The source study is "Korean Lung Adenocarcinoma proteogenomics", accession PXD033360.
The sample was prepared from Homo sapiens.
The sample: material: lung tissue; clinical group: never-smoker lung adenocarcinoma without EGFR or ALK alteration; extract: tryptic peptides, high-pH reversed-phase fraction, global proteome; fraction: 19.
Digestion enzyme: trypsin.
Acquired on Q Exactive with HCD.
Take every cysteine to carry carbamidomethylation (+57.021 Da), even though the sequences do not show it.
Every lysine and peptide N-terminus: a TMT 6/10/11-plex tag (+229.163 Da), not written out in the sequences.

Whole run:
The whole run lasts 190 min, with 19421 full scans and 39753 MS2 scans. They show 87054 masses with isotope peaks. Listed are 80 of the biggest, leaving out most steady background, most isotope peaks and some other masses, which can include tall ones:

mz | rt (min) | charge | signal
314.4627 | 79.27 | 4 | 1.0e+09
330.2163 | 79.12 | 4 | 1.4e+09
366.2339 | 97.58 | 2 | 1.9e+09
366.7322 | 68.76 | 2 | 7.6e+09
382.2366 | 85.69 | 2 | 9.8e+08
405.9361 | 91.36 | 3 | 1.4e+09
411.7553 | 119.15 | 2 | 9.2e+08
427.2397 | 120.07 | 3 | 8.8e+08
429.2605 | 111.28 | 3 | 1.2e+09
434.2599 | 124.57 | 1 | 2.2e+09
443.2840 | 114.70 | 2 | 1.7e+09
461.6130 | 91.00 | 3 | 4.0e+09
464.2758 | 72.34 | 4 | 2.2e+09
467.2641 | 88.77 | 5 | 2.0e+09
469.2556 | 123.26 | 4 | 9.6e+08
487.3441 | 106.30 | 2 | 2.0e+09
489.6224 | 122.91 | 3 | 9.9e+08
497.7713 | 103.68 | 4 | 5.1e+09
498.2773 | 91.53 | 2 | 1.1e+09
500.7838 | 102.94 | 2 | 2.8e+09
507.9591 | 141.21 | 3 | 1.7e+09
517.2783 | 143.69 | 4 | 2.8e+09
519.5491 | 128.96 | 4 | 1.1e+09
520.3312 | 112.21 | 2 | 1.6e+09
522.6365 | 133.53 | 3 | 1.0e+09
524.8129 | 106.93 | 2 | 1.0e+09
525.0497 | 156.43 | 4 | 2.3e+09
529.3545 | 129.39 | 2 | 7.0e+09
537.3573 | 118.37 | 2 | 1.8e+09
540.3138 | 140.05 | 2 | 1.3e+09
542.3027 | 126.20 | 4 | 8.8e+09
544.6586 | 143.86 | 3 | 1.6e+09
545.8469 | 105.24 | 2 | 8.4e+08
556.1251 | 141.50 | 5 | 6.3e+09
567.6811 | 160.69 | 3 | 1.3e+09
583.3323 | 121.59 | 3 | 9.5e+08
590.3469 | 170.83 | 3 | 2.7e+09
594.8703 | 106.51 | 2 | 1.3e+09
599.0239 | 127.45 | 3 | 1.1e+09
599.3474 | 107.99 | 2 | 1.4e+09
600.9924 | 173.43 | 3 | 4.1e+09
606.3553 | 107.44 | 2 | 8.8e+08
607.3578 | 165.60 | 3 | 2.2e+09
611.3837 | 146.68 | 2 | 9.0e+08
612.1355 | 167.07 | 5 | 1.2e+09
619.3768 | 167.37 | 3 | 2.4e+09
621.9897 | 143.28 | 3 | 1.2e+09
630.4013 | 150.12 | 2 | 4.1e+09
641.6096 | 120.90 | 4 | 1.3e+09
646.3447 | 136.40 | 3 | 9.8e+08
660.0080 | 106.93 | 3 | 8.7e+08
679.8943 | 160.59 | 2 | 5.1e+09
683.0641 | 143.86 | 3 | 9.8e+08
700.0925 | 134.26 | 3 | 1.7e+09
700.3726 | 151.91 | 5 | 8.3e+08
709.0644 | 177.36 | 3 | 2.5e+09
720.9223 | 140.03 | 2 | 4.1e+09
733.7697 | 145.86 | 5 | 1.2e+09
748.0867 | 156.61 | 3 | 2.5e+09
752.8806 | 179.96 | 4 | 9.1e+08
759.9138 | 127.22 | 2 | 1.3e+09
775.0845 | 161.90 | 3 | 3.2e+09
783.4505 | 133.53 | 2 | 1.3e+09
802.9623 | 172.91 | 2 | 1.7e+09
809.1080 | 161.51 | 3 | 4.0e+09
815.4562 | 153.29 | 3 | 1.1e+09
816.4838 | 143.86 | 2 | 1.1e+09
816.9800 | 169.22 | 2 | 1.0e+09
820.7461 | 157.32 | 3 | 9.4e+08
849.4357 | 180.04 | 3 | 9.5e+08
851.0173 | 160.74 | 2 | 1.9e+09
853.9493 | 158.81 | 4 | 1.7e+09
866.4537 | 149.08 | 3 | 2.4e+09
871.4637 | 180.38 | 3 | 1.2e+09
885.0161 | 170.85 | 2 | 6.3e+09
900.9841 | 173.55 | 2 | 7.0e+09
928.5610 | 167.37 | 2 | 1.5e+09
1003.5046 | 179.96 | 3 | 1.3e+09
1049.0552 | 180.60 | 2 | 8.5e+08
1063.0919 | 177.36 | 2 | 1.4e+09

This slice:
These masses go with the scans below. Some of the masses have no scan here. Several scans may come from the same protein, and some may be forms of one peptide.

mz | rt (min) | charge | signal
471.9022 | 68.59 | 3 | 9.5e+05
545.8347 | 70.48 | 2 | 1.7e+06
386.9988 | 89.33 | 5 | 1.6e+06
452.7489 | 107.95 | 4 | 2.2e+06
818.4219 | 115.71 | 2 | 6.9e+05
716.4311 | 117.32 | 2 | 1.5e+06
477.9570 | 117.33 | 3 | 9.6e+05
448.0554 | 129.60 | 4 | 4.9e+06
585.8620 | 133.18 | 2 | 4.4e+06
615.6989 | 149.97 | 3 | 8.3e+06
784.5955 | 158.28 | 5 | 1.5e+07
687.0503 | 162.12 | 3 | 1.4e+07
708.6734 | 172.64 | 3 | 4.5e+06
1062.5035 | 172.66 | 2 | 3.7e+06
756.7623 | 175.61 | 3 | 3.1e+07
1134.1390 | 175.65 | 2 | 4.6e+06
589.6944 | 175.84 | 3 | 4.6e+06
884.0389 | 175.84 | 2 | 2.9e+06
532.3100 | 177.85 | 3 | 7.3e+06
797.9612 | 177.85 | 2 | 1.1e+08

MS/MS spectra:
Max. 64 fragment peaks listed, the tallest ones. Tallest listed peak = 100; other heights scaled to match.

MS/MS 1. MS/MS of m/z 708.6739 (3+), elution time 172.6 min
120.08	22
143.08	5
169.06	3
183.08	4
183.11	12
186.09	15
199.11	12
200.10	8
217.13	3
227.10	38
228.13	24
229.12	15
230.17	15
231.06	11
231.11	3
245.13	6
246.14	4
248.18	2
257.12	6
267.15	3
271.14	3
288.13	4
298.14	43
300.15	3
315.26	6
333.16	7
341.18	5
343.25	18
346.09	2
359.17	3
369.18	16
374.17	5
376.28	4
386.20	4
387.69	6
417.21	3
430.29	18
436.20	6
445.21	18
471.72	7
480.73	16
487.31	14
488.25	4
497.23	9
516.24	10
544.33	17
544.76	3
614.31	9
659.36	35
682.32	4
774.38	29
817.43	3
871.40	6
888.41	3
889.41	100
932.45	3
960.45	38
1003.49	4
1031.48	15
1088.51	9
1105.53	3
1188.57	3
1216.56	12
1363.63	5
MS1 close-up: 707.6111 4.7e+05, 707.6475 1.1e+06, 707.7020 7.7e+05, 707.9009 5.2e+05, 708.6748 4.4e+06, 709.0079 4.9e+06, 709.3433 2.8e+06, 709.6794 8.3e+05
Peaks accounted for: [(120.08, "imm F"), (143.08, "internal-AA"), (186.09, "internal-GQ"), (199.11, "internal-PE-CO"), (200.10, "internal-AQ"), (217.13, "internal-FP-CO"), (227.10, "internal-PE"), (228.13, "y2-H2O"), (229.12, "y2-NH3"), (230.17, "intact tag"), (231.06, "internal-DD"), (245.13, "internal-FP"), (246.14, "y2"), (257.12, "internal-AGQ"), (271.14, "internal-AAQ"), (298.14, "internal-PEA"), (300.15, "y3-NH3"), (315.26, "a1"), (333.16, "internal-GQF"), (343.25, "b1"), (346.09, "internal-DDD"), (369.18, "internal-PEAA"), (374.17, "internal-FPE"), (430.29, "b2"), (445.21, "internal-FPEA"), (487.31, "b3"), (497.23, "internal-PEAAQ"), (544.33, "b4"), (614.31, "y6"), (659.36, "b5"), (774.38, "b6"), (871.40, "b7-H2O"), (889.41, "b7"), (932.45, "a8"), (960.45, "b8"), (1003.49, "a9"), (1031.48, "b9"), (1088.51, "b10"), (1188.57, "a11"), (1216.56, "b11"), (1363.63, "b12")]
Peptide: LSGGDDDAAGQFFPEAAQV
Confidence in the match: 0.99
Runners-up: none close
Source protein: Annexin A6 (ANXA6, P08133)

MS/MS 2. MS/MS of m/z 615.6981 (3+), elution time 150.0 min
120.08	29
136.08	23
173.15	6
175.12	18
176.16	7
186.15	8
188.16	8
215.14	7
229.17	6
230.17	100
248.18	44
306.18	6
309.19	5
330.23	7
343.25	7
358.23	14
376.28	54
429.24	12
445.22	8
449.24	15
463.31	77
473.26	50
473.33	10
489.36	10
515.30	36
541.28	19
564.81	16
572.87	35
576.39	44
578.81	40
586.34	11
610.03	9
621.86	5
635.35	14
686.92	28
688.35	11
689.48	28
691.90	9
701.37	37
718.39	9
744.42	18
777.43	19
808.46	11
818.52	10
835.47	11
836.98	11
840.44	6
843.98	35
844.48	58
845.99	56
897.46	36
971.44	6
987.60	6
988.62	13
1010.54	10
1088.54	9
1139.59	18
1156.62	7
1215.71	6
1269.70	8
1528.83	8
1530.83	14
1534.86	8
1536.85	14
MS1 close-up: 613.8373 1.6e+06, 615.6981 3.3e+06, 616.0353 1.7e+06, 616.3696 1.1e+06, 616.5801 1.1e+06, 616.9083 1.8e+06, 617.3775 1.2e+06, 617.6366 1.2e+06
Peaks accounted for: [(230.17, "intact tag"), (330.23, "a1"), (358.23, "b1"), (376.28, "y1"), (429.24, "b5(2+)"), (449.24, "b6-NH3(2+)"), (463.31, "y2"), (473.26, "b2"), (572.87, "y8(2+)"), (576.39, "y3"), (578.81, "b8(2+)"), (586.34, "b3"), (610.03, "p-NH3(3+)"), (621.86, "y9-NH3(2+)"), (635.35, "b9(2+)"), (686.92, "y10(2+)"), (689.48, "y4"), (691.90, "b10(2+)"), (701.37, "b4"), (818.52, "y5"), (840.44, "b5-NH3"), (897.46, "b6-NH3"), (988.62, "y7"), (1010.54, "b7-NH3"), (1139.59, "b8-NH3"), (1156.62, "b8"), (1269.70, "b9")]
Peptide: QDLDRGLELISK
Confidence in the match: 0.99
Runners-up: none close
Source protein: Mitochondrial import receptor subunit TOM70 (TOMM70, O94826)

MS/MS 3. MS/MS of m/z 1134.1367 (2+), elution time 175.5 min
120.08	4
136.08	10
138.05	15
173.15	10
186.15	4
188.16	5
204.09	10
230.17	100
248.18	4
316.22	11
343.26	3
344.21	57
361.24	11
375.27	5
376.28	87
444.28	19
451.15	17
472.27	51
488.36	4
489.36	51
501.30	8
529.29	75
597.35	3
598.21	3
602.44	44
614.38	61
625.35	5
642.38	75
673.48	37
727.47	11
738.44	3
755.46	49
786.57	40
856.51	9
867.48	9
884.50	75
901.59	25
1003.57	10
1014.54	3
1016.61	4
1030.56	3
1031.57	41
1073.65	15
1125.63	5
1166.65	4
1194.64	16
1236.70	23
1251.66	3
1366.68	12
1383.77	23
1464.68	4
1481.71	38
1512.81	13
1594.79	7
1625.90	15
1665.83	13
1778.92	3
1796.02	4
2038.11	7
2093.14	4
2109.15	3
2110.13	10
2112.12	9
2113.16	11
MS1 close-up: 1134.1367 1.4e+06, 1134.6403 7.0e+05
Peaks accounted for: [(120.08, "imm F"), (136.08, "imm Y"), (230.17, "intact tag"), (316.22, "a1"), (344.21, "b1"), (376.28, "y1"), (444.28, "a2"), (451.15, "internal-YGDD"), (472.27, "b2"), (489.36, "y2"), (501.30, "a3"), (529.29, "b3"), (602.44, "y3"), (614.38, "a4"), (625.35, "b4-NH3"), (642.38, "b4"), (673.48, "y4"), (727.47, "a5"), (738.44, "b5-NH3"), (755.46, "b5"), (786.57, "y5"), (856.51, "a6"), (867.48, "b6-NH3"), (884.50, "b6"), (901.59, "y6"), (1003.57, "a7"), (1014.54, "b7-NH3"), (1016.61, "y7"), (1031.57, "b7"), (1073.65, "y8"), (1125.63, "p-NH3(2+)"), (1166.65, "a8"), (1194.64, "b8"), (1236.70, "y9"), (1251.66, "b9"), (1366.68, "b10"), (1383.77, "y10"), (1464.68, "b11-NH3"), (1481.71, "b11"), (1512.81, "y11"), (1594.79, "b12"), (1625.90, "y12"), (1665.83, "b13"), (1778.92, "b14"), (1796.02, "y14")]
Peptide: NQGILEFYGDDIALLK
Confidence in the match: 0.99
Runners-up: none close
Source protein: Complement C2 (C2, P06681)

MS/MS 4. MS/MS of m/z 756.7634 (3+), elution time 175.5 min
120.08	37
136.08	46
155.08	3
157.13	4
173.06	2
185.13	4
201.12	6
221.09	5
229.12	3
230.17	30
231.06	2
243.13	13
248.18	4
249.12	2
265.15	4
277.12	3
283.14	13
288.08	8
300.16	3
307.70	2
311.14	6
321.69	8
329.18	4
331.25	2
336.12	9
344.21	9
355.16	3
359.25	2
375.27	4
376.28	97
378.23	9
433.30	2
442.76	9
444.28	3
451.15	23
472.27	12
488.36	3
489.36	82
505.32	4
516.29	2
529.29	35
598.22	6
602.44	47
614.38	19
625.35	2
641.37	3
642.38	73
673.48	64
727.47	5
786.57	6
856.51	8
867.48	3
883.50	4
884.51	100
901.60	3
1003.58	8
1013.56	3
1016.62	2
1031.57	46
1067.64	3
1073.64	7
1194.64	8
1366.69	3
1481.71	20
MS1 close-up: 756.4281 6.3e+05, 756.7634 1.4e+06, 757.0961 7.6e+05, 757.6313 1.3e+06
Peaks accounted for: [(120.08, "imm F"), (136.08, "imm Y"), (157.13, "internal-IA-CO"), (173.06, "internal-GD"), (185.13, "internal-IA"), (201.12, "internal-DI-CO"), (221.09, "internal-YG"), (229.12, "internal-DI"), (230.17, "intact tag"), (231.06, "internal-DD"), (243.13, "internal-LE"), (249.12, "internal-EF-CO"), (277.12, "internal-EF"), (283.14, "internal-FY-CO"), (288.08, "internal-GDD"), (300.16, "internal-DIA"), (311.14, "internal-FY"), (336.12, "internal-YGD"), (344.21, "b1"), (359.25, "y1-NH3"), (376.28, "y1"), (444.28, "a2"), (451.15, "internal-YGDD"), (472.27, "b2"), (489.36, "y2"), (529.29, "b3"), (602.44, "y3"), (614.38, "a4"), (625.35, "b4-NH3"), (642.38, "b4"), (673.48, "y4"), (786.57, "y5"), (856.51, "a6"), (867.48, "b6-NH3"), (884.51, "b6"), (901.60, "y6"), (1003.58, "a7"), (1013.56, "b7-H2O"), (1016.62, "y7"), (1031.57, "b7"), (1073.64, "y8"), (1194.64, "b8"), (1366.69, "b10"), (1481.71, "b11")]
Peptide: NQGILEFYGDDIALLK via the M+1 peak
Confidence in the match: 0.99
Runners-up: none close
Source protein: Complement C2 (C2, P06681)

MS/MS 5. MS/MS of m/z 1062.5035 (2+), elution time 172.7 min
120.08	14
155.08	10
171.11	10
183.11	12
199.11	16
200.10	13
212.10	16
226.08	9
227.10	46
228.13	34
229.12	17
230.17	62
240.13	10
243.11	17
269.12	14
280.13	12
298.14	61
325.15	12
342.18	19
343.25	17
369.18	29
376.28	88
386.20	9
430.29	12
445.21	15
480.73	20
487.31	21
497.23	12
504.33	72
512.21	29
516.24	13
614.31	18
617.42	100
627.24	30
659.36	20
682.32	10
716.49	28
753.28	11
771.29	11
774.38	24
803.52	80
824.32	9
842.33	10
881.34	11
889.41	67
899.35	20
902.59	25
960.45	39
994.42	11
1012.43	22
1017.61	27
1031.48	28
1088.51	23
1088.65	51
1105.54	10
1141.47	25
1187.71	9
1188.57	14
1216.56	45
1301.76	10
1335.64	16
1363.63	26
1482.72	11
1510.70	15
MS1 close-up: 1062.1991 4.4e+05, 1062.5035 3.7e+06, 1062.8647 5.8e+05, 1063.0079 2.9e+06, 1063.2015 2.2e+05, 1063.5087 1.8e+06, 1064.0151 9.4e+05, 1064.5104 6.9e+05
The same neutral mass as scan 1, in a different charge state and at about the same time. Shared peaks include that scan's b6, b7, b8, b9, b10, b11, b12 and y6.
Peaks accounted for: [(120.08, "imm F"), (200.10, "internal-AAG"), (228.13, "y2-H2O"), (229.12, "y2-NH3"), (230.17, "intact tag"), (280.13, "internal-PEA-H2O"), (298.14, "internal-PEA"), (343.25, "b1"), (369.18, "internal-PEAA"), (430.29, "b2"), (445.21, "internal-FPEA"), (487.31, "b3"), (497.23, "internal-PEAAQ"), (614.31, "y6"), (659.36, "b5"), (774.38, "b6"), (889.41, "b7"), (960.45, "b8"), (1031.48, "b9"), (1088.51, "b10"), (1188.57, "a11"), (1216.56, "b11"), (1335.64, "a12"), (1363.63, "b12"), (1510.70, "b13")]
Peptide: LSGGDDDAAGQFFPEAAQV
Confidence in the match: 0.99
Runners-up: none close
Source protein: Annexin A6 (ANXA6, P08133)

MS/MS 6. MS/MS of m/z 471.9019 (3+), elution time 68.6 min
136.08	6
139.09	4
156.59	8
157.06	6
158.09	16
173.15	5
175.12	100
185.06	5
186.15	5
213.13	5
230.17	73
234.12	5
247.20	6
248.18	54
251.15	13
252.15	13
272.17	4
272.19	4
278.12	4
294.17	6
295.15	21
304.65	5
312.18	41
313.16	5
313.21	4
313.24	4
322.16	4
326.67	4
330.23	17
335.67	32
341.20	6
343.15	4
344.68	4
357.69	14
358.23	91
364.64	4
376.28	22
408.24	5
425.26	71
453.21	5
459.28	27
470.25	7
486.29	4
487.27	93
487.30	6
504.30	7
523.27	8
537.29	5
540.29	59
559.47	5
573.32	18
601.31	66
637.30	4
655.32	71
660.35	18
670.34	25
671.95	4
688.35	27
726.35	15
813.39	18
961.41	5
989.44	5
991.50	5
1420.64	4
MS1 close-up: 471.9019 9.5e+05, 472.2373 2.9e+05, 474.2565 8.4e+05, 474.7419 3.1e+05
Peaks accounted for: [(156.59, "y2(2+)"), (158.09, "y1-NH3"), (175.12, "y1"), (213.13, "y3(2+)"), (230.17, "intact tag"), (251.15, "internal-LH"), (294.17, "y2-H2O"), (295.15, "y2-NH3"), (312.18, "y2"), (330.23, "a1"), (358.23, "b1"), (408.24, "y3-NH3"), (425.26, "y3"), (459.28, "a2"), (470.25, "b2-NH3"), (487.27, "b2"), (523.27, "y4-NH3"), (540.29, "y4"), (573.32, "a3"), (601.31, "b3"), (637.30, "y5-H2O"), (655.32, "y5"), (660.35, "a4"), (670.34, "b4-H2O"), (688.35, "b4"), (726.35, "y6"), (813.39, "y7"), (989.44, "b7")]
Peptide: QENSADDLHR
Confidence in the match: 0.99
Runners-up: none close
Source protein: Protein DOP1B (DOP1B, Q9Y3R5)

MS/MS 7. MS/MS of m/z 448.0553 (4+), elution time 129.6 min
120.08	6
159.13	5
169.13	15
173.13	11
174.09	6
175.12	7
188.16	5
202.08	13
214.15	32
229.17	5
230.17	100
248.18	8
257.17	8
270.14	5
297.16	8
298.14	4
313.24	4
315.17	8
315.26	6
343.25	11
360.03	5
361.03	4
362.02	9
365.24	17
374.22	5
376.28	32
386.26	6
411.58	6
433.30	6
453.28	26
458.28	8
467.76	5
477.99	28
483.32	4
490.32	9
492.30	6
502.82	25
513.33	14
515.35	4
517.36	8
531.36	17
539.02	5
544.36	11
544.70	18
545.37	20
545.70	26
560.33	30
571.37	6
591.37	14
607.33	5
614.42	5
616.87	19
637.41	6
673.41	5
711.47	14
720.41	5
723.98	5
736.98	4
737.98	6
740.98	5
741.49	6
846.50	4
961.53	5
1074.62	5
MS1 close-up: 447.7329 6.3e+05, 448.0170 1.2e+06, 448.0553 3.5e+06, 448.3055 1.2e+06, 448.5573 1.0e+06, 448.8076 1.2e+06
Peaks accounted for: [(120.08, "imm F"), (230.17, "intact tag"), (315.26, "a1"), (343.25, "b1"), (376.28, "y1"), (490.32, "b2"), (515.35, "y2-NH3"), (531.36, "b5(2+)"), (591.37, "b3"), (614.42, "y3-NH3"), (711.47, "y4-NH3"), (723.98, "y8(2+)")]
Peptide: IFTLKPVRK
Confidence in the match: 0.98
Runners-up: none close
Source protein: Nucleoporin SEH1 (SEH1L, Q96EE3)

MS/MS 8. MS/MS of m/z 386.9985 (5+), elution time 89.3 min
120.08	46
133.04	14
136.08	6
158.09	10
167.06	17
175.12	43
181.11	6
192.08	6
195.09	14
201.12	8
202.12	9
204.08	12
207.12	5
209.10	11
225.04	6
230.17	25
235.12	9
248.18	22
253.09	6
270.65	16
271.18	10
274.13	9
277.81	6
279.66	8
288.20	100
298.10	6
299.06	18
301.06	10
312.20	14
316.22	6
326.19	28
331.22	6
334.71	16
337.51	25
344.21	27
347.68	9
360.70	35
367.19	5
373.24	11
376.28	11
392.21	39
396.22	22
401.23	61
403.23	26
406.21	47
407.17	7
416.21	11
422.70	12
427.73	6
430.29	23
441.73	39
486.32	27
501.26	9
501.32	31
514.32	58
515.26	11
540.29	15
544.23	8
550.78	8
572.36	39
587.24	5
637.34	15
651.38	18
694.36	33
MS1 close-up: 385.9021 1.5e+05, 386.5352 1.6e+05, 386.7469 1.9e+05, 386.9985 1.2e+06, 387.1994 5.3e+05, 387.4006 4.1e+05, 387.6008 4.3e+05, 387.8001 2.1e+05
Peaks accounted for: [(120.08, "imm F"), (133.04, "imm C(cam)"), (158.09, "y1-NH3"), (175.12, "y1"), (181.11, "internal-AH-CO"), (195.09, "internal-HG"), (202.12, "y3(2+)"), (207.12, "internal-PH-CO"), (209.10, "internal-AH"), (230.17, "intact tag"), (235.12, "internal-PH"), (253.09, "internal-HD"), (270.65, "y4(2+)"), (271.18, "y2-NH3"), (277.81, "y7(3+)"), (288.20, "y2"), (298.10, "internal-HC"), (316.22, "a1"), (326.19, "b4(2+)"), (344.21, "b1"), (347.68, "y6(2+)"), (373.24, "a2"), (401.23, "b2"), (403.23, "y3"), (406.21, "b5(2+)"), (407.17, "internal-GPHD"), (416.21, "y7(2+)"), (441.73, "b6(2+)"), (486.32, "a3"), (514.32, "b3"), (515.26, "b7(2+)"), (540.29, "y4"), (550.78, "b8(2+)"), (637.34, "y5"), (651.38, "b4"), (694.36, "y6")]
Peptide: NGLHCAFAHGPHDLR
Confidence in the match: 0.99
Runners-up: none close
Source protein: RING finger protein unkempt homolog (UNK, Q9C0B0)

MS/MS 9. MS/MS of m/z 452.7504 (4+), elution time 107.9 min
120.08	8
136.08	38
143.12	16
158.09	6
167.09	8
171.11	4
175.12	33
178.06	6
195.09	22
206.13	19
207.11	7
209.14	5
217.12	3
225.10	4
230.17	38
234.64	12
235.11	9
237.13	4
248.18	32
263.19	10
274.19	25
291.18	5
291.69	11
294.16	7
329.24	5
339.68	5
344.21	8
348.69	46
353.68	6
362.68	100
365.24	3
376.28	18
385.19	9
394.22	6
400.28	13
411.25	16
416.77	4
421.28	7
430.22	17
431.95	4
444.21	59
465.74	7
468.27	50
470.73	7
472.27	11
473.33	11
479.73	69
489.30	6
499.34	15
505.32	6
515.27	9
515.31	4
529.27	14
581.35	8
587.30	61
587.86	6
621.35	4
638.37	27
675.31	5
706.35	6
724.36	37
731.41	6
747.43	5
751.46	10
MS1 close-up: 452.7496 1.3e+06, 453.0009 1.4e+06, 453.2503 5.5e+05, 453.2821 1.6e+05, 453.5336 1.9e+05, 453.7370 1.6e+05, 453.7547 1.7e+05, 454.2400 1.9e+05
Peaks accounted for: [(136.08, "imm Y"), (143.12, "internal-AV-CO"), (158.09, "y1-NH3"), (167.09, "internal-GH-CO"), (171.11, "internal-AV"), (175.12, "y1"), (195.09, "internal-GH"), (206.13, "y3(2+)"), (207.11, "internal-YA-CO"), (209.14, "internal-HV-CO"), (230.17, "intact tag"), (234.64, "y4(2+)"), (235.11, "internal-YA"), (237.13, "internal-HV"), (274.19, "y2"), (291.18, "y5(2+)"), (294.16, "internal-GHV"), (344.21, "b1"), (353.68, "b4-H2O(2+)"), (362.68, "b4(2+)"), (394.22, "y3-NH3"), (411.25, "y3"), (444.21, "b5(2+)"), (468.27, "y4"), (470.73, "b6-H2O(2+)"), (472.27, "b2"), (479.73, "b6(2+)"), (529.27, "b7(2+)"), (581.35, "y5"), (587.30, "b3"), (621.35, "y6-NH3"), (638.37, "y6"), (706.35, "b4-H2O"), (724.36, "b4"), (751.46, "y7")]
Peptide: NQDHYAVLGLGHVR
Confidence in the match: 0.99
Runners-up: none close
Source protein: DnaJ homolog subfamily C member 2 (DNAJC2, Q99543)

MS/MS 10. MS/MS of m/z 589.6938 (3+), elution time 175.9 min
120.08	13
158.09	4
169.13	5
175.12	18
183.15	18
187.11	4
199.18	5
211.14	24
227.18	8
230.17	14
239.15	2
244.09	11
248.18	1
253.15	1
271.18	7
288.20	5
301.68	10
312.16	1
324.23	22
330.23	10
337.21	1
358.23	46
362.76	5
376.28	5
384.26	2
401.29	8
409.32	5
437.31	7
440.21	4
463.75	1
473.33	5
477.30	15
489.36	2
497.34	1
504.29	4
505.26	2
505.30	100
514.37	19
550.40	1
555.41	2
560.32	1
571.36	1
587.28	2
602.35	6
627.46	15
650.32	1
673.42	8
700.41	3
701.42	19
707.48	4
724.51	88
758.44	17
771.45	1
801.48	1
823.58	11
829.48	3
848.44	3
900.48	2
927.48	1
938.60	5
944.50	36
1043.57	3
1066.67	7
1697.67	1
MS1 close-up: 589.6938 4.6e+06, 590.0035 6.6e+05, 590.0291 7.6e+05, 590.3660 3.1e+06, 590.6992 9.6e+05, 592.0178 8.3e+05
Peaks accounted for: [(120.08, "imm F"), (158.09, "y1-NH3"), (175.12, "y1"), (183.15, "internal-PL-CO"), (199.18, "internal-LL-CO"), (211.14, "internal-PL"), (227.18, "internal-LL"), (230.17, "intact tag"), (244.09, "internal-GAD"), (271.18, "y2-NH3"), (288.20, "y2"), (312.16, "internal-DVP"), (324.23, "internal-PLL"), (330.23, "a1"), (358.23, "b1"), (362.76, "y6(2+)"), (384.26, "y3-NH3"), (401.29, "y3"), (437.31, "internal-PLLI"), (440.21, "internal-PVGAD"), (477.30, "a2"), (497.34, "y4-NH3"), (505.30, "b2"), (514.37, "y4"), (550.40, "internal-PLLIL"), (602.35, "b3"), (627.46, "y5"), (673.42, "a4"), (701.42, "b4"), (707.48, "y6-NH3"), (724.51, "y6"), (758.44, "b5"), (801.48, "a6"), (823.58, "y7"), (829.48, "b6"), (927.48, "b7-NH3"), (938.60, "y8"), (944.50, "b7"), (1043.57, "b8"), (1066.67, "y10")]
Peptide: QFPVGADVPLLILR
Confidence in the match: 0.99
Runners-up: none close
Source protein: Membrane-associated guanylate kinase, WW and PDZ domain-containing protein 3 (MAGI3, Q5TCQ9)

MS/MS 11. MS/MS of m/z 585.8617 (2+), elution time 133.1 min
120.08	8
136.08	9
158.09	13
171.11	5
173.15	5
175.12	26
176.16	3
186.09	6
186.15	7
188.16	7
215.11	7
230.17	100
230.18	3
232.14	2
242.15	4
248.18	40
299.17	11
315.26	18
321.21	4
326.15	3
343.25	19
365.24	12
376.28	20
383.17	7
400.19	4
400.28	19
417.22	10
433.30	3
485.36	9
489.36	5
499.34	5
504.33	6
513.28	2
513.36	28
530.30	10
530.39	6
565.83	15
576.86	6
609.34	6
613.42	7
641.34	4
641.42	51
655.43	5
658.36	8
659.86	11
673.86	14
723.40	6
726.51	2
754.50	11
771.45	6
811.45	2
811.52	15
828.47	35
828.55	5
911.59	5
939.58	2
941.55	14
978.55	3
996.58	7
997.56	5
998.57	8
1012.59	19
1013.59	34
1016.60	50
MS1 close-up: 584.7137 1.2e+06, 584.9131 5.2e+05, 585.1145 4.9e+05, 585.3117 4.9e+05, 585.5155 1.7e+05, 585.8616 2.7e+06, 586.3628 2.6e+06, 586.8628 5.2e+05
Peaks accounted for: [(158.09, "y1-NH3"), (175.12, "y1"), (215.11, "y2-NH3"), (230.17, "intact tag"), (232.14, "y2"), (299.17, "internal-GLQ"), (315.26, "a1"), (343.25, "b1"), (400.19, "y4-NH3"), (400.28, "b2"), (417.22, "y4"), (485.36, "a3"), (513.28, "y5-NH3"), (513.36, "b3"), (530.30, "y5"), (576.86, "p-H2O(2+)"), (613.42, "a4"), (641.34, "y6-NH3"), (641.42, "b4"), (658.36, "y6"), (726.51, "a5"), (754.50, "b5"), (771.45, "y7"), (811.45, "y8-NH3"), (811.52, "b6"), (828.47, "y8"), (911.59, "a7"), (939.58, "b7")]
Peptide: LGLQLGQGR
Confidence in the match: 0.99
Runners-up: none close
Source protein: 3'-5' exoribonuclease HELZ2 (HELZ2, Q9BYK8)

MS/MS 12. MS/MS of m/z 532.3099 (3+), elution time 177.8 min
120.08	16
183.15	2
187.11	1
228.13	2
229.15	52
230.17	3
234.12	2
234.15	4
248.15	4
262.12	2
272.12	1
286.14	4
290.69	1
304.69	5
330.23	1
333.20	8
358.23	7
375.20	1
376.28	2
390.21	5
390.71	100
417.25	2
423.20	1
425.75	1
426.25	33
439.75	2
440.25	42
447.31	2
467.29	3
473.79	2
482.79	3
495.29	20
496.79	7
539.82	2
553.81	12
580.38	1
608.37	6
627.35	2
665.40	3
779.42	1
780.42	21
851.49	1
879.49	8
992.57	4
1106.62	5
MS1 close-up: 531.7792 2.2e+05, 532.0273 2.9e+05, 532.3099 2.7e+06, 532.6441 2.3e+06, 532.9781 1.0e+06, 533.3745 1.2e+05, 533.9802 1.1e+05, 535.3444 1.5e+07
Peaks accounted for: [(120.08, "imm F"), (228.13, "internal-LN"), (229.15, "y2"), (230.17, "intact tag"), (234.12, "internal-NF-CO"), (248.15, "b2(2+)"), (262.12, "internal-NF"), (272.12, "internal-GDV"), (286.14, "internal-LGD"), (304.69, "b3(2+)"), (330.23, "a1"), (333.20, "b4(2+)"), (358.23, "b1"), (375.20, "internal-LNF"), (390.71, "b5(2+)"), (423.20, "internal-HLGD"), (440.25, "b6(2+)"), (467.29, "a2"), (495.29, "b2"), (496.79, "b7(2+)"), (553.81, "b8(2+)"), (580.38, "a3"), (608.37, "b3"), (627.35, "b9(2+)"), (665.40, "b4"), (780.42, "b5"), (851.49, "a6"), (879.49, "b6"), (992.57, "b7"), (1106.62, "b8")]
Peptide: QHLGDVLNFLPL
Confidence in the match: 0.99
Runners-up: none close
Source protein: Complement C2 (C2, P06681)

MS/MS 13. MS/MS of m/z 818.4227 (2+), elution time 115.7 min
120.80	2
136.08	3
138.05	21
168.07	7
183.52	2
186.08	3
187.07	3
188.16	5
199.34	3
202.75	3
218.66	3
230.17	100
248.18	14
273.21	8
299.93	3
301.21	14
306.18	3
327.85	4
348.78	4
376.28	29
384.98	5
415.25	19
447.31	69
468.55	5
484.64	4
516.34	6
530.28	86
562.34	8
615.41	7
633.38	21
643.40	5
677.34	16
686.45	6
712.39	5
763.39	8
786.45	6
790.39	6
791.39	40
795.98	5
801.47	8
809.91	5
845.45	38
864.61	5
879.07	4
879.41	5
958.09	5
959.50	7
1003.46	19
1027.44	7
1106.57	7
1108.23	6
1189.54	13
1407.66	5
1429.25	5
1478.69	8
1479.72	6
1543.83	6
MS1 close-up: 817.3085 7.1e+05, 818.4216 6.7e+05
Peaks accounted for: [(187.07, "internal-DA"), (230.17, "intact tag"), (273.21, "a1"), (301.21, "b1"), (376.28, "y1"), (415.25, "b2"), (447.31, "y2"), (530.28, "b3"), (562.34, "y3"), (633.38, "y4"), (677.34, "b4"), (763.39, "a5"), (791.39, "b5"), (809.91, "p-NH3(2+)"), (845.45, "y6"), (959.50, "y7"), (1003.46, "b7"), (1106.57, "y8"), (1189.54, "b9")]
Peptide: ANDFNPDADAK
Confidence in the match: 0.99
Runners-up: none close
Source protein: Annexin A6 (ANXA6, P08133)

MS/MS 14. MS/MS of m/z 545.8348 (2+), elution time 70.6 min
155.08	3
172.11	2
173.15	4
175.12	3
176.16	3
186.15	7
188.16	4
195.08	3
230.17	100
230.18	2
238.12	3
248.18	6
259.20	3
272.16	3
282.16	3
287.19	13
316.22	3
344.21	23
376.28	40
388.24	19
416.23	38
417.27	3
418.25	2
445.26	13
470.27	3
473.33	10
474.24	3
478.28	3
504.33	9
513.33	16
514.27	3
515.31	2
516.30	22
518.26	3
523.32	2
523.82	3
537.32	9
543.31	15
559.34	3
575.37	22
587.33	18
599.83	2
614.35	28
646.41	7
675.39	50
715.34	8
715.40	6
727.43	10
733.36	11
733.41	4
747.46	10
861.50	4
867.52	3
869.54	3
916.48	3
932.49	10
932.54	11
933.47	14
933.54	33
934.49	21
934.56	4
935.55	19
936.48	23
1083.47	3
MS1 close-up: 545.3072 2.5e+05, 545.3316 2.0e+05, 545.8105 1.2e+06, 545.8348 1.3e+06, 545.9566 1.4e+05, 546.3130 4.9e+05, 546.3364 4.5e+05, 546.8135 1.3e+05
Peaks accounted for: [(230.17, "intact tag"), (376.28, "y1"), (388.24, "b2"), (417.27, "a3"), (445.26, "b3"), (504.33, "y2"), (516.30, "b4"), (537.32, "p-NH3(2+)"), (559.34, "a5"), (575.37, "y3"), (587.33, "b5"), (646.41, "y4"), (715.40, "b6")]
Peptide: SAGAAQK
Confidence in the match: 0.95
Runners-up: none close
Source protein: ATPase family AAA domain-containing protein 2 (ATAD2, Q6PL18)

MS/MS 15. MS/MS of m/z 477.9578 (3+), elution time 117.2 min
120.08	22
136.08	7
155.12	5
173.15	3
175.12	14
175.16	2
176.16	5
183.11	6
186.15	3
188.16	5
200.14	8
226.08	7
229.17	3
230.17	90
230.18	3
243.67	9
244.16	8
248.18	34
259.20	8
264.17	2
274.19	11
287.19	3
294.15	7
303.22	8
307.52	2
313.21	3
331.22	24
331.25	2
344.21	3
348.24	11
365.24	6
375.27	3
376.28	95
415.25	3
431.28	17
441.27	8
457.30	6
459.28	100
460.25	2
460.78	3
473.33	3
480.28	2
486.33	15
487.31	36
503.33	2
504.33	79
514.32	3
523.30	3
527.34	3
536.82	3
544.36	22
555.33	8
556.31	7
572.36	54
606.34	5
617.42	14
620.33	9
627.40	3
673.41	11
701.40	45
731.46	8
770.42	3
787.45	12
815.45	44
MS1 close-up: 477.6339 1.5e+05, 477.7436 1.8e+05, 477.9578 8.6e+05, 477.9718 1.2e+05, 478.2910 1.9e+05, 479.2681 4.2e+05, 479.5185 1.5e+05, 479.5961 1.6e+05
Peaks accounted for: [(230.17, "intact tag"), (244.16, "y2-NH3(2+)"), (303.22, "a1"), (331.22, "b1"), (376.28, "y1"), (431.28, "a2"), (441.27, "b2-H2O"), (459.28, "b2"), (486.33, "y2-H2O"), (504.33, "y2"), (544.36, "a3"), (555.33, "b3-NH3"), (572.36, "b3"), (617.42, "y3"), (673.41, "a4"), (701.40, "b4"), (731.46, "y4"), (787.45, "a5"), (815.45, "b5")]
Peptide: TQLENIQK
Confidence in the match: 0.99
Runners-up: none close
Source protein: Spectrin alpha chain, erythrocytic 1 (SPTA1, P02549)

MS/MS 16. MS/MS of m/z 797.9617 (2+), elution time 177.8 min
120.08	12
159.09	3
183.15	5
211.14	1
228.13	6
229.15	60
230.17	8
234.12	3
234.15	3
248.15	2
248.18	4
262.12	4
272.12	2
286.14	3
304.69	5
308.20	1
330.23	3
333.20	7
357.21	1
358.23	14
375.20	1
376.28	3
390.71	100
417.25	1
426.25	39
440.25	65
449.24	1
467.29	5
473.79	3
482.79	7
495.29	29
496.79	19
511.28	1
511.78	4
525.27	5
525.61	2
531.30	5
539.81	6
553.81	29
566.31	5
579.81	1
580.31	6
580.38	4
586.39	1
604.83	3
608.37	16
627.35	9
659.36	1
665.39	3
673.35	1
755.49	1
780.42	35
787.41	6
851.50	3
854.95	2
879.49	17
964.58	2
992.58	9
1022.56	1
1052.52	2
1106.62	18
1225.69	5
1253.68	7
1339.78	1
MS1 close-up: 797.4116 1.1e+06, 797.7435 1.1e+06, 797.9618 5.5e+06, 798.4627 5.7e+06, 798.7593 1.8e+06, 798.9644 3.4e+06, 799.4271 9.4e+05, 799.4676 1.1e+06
The same neutral mass as scan 12, in a different charge state and at about the same time. The peaks in common include scan 12's b6, b6(2+), b7, b7(2+), b8, b8(2+), b9(2+) and y2.
Peaks accounted for: [(120.08, "imm F"), (211.14, "y2-H2O"), (228.13, "internal-LN"), (229.15, "y2"), (230.17, "intact tag"), (234.12, "internal-NF-CO"), (262.12, "internal-NF"), (272.12, "internal-GDV"), (286.14, "internal-LGD"), (330.23, "a1"), (358.23, "b1"), (375.20, "internal-LNF"), (440.25, "b6(2+)"), (467.29, "a2"), (495.29, "b2"), (496.79, "b7(2+)"), (553.81, "b8(2+)"), (580.38, "a3"), (608.37, "b3"), (627.35, "b9(2+)"), (665.39, "b4"), (780.42, "b5"), (851.50, "a6"), (879.49, "b6"), (964.58, "a7"), (992.58, "b7"), (1106.62, "b8"), (1225.69, "a9"), (1253.68, "b9")]
Peptide: QHLGDVLNFLPL
Confidence in the match: 0.99
Runners-up: none close
Source protein: Complement C2 (C2, P06681)

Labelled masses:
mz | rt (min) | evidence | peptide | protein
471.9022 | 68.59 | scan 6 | QENSADDLHR | DOP1B
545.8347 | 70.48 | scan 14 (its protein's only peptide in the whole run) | SAGAAQK | ATAD2 (rests on one peptide)
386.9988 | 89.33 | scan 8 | NGLHCAFAHGPHDLR | UNK
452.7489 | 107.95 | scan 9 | NQDHYAVLGLGHVR | DNAJC2
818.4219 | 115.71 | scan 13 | ANDFNPDADAK | ANXA6
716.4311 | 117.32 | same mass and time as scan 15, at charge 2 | TQLENIQK | SPTA1
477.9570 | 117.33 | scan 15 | TQLENIQK | SPTA1
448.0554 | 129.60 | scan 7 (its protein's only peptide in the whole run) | IFTLKPVRK | SEH1L (rests on one peptide)
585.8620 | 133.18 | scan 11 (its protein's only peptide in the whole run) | LGLQLGQGR | HELZ2 (rests on one peptide)
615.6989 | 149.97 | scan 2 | QDLDRGLELISK | TOMM70
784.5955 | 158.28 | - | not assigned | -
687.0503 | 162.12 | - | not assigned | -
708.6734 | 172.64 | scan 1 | LSGGDDDAAGQFFPEAAQV | ANXA6
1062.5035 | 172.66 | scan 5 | LSGGDDDAAGQFFPEAAQV | ANXA6
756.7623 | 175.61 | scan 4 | NQGILEFYGDDIALLK via the M+1 peak | C2
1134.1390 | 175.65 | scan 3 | NQGILEFYGDDIALLK | C2
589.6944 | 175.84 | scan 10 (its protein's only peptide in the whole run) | QFPVGADVPLLILR | MAGI3 (rests on one peptide)
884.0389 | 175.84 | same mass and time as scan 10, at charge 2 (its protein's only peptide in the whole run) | QFPVGADVPLLILR | MAGI3 (rests on one peptide)
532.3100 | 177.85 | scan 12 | QHLGDVLNFLPL | C2
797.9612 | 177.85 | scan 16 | QHLGDVLNFLPL | C2

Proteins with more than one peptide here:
- Scans 1, 5 and 13: 2 peptides of Annexin A6 (ANXA6, P08133). These scans cover residues 320-338 and 360-370 of its 673 residues.
- Scans 3, 4, 12 and 16: 2 peptides of Complement C2 (C2, P06681). These scans cover residues 551-566 and 741-752 of its 752 residues.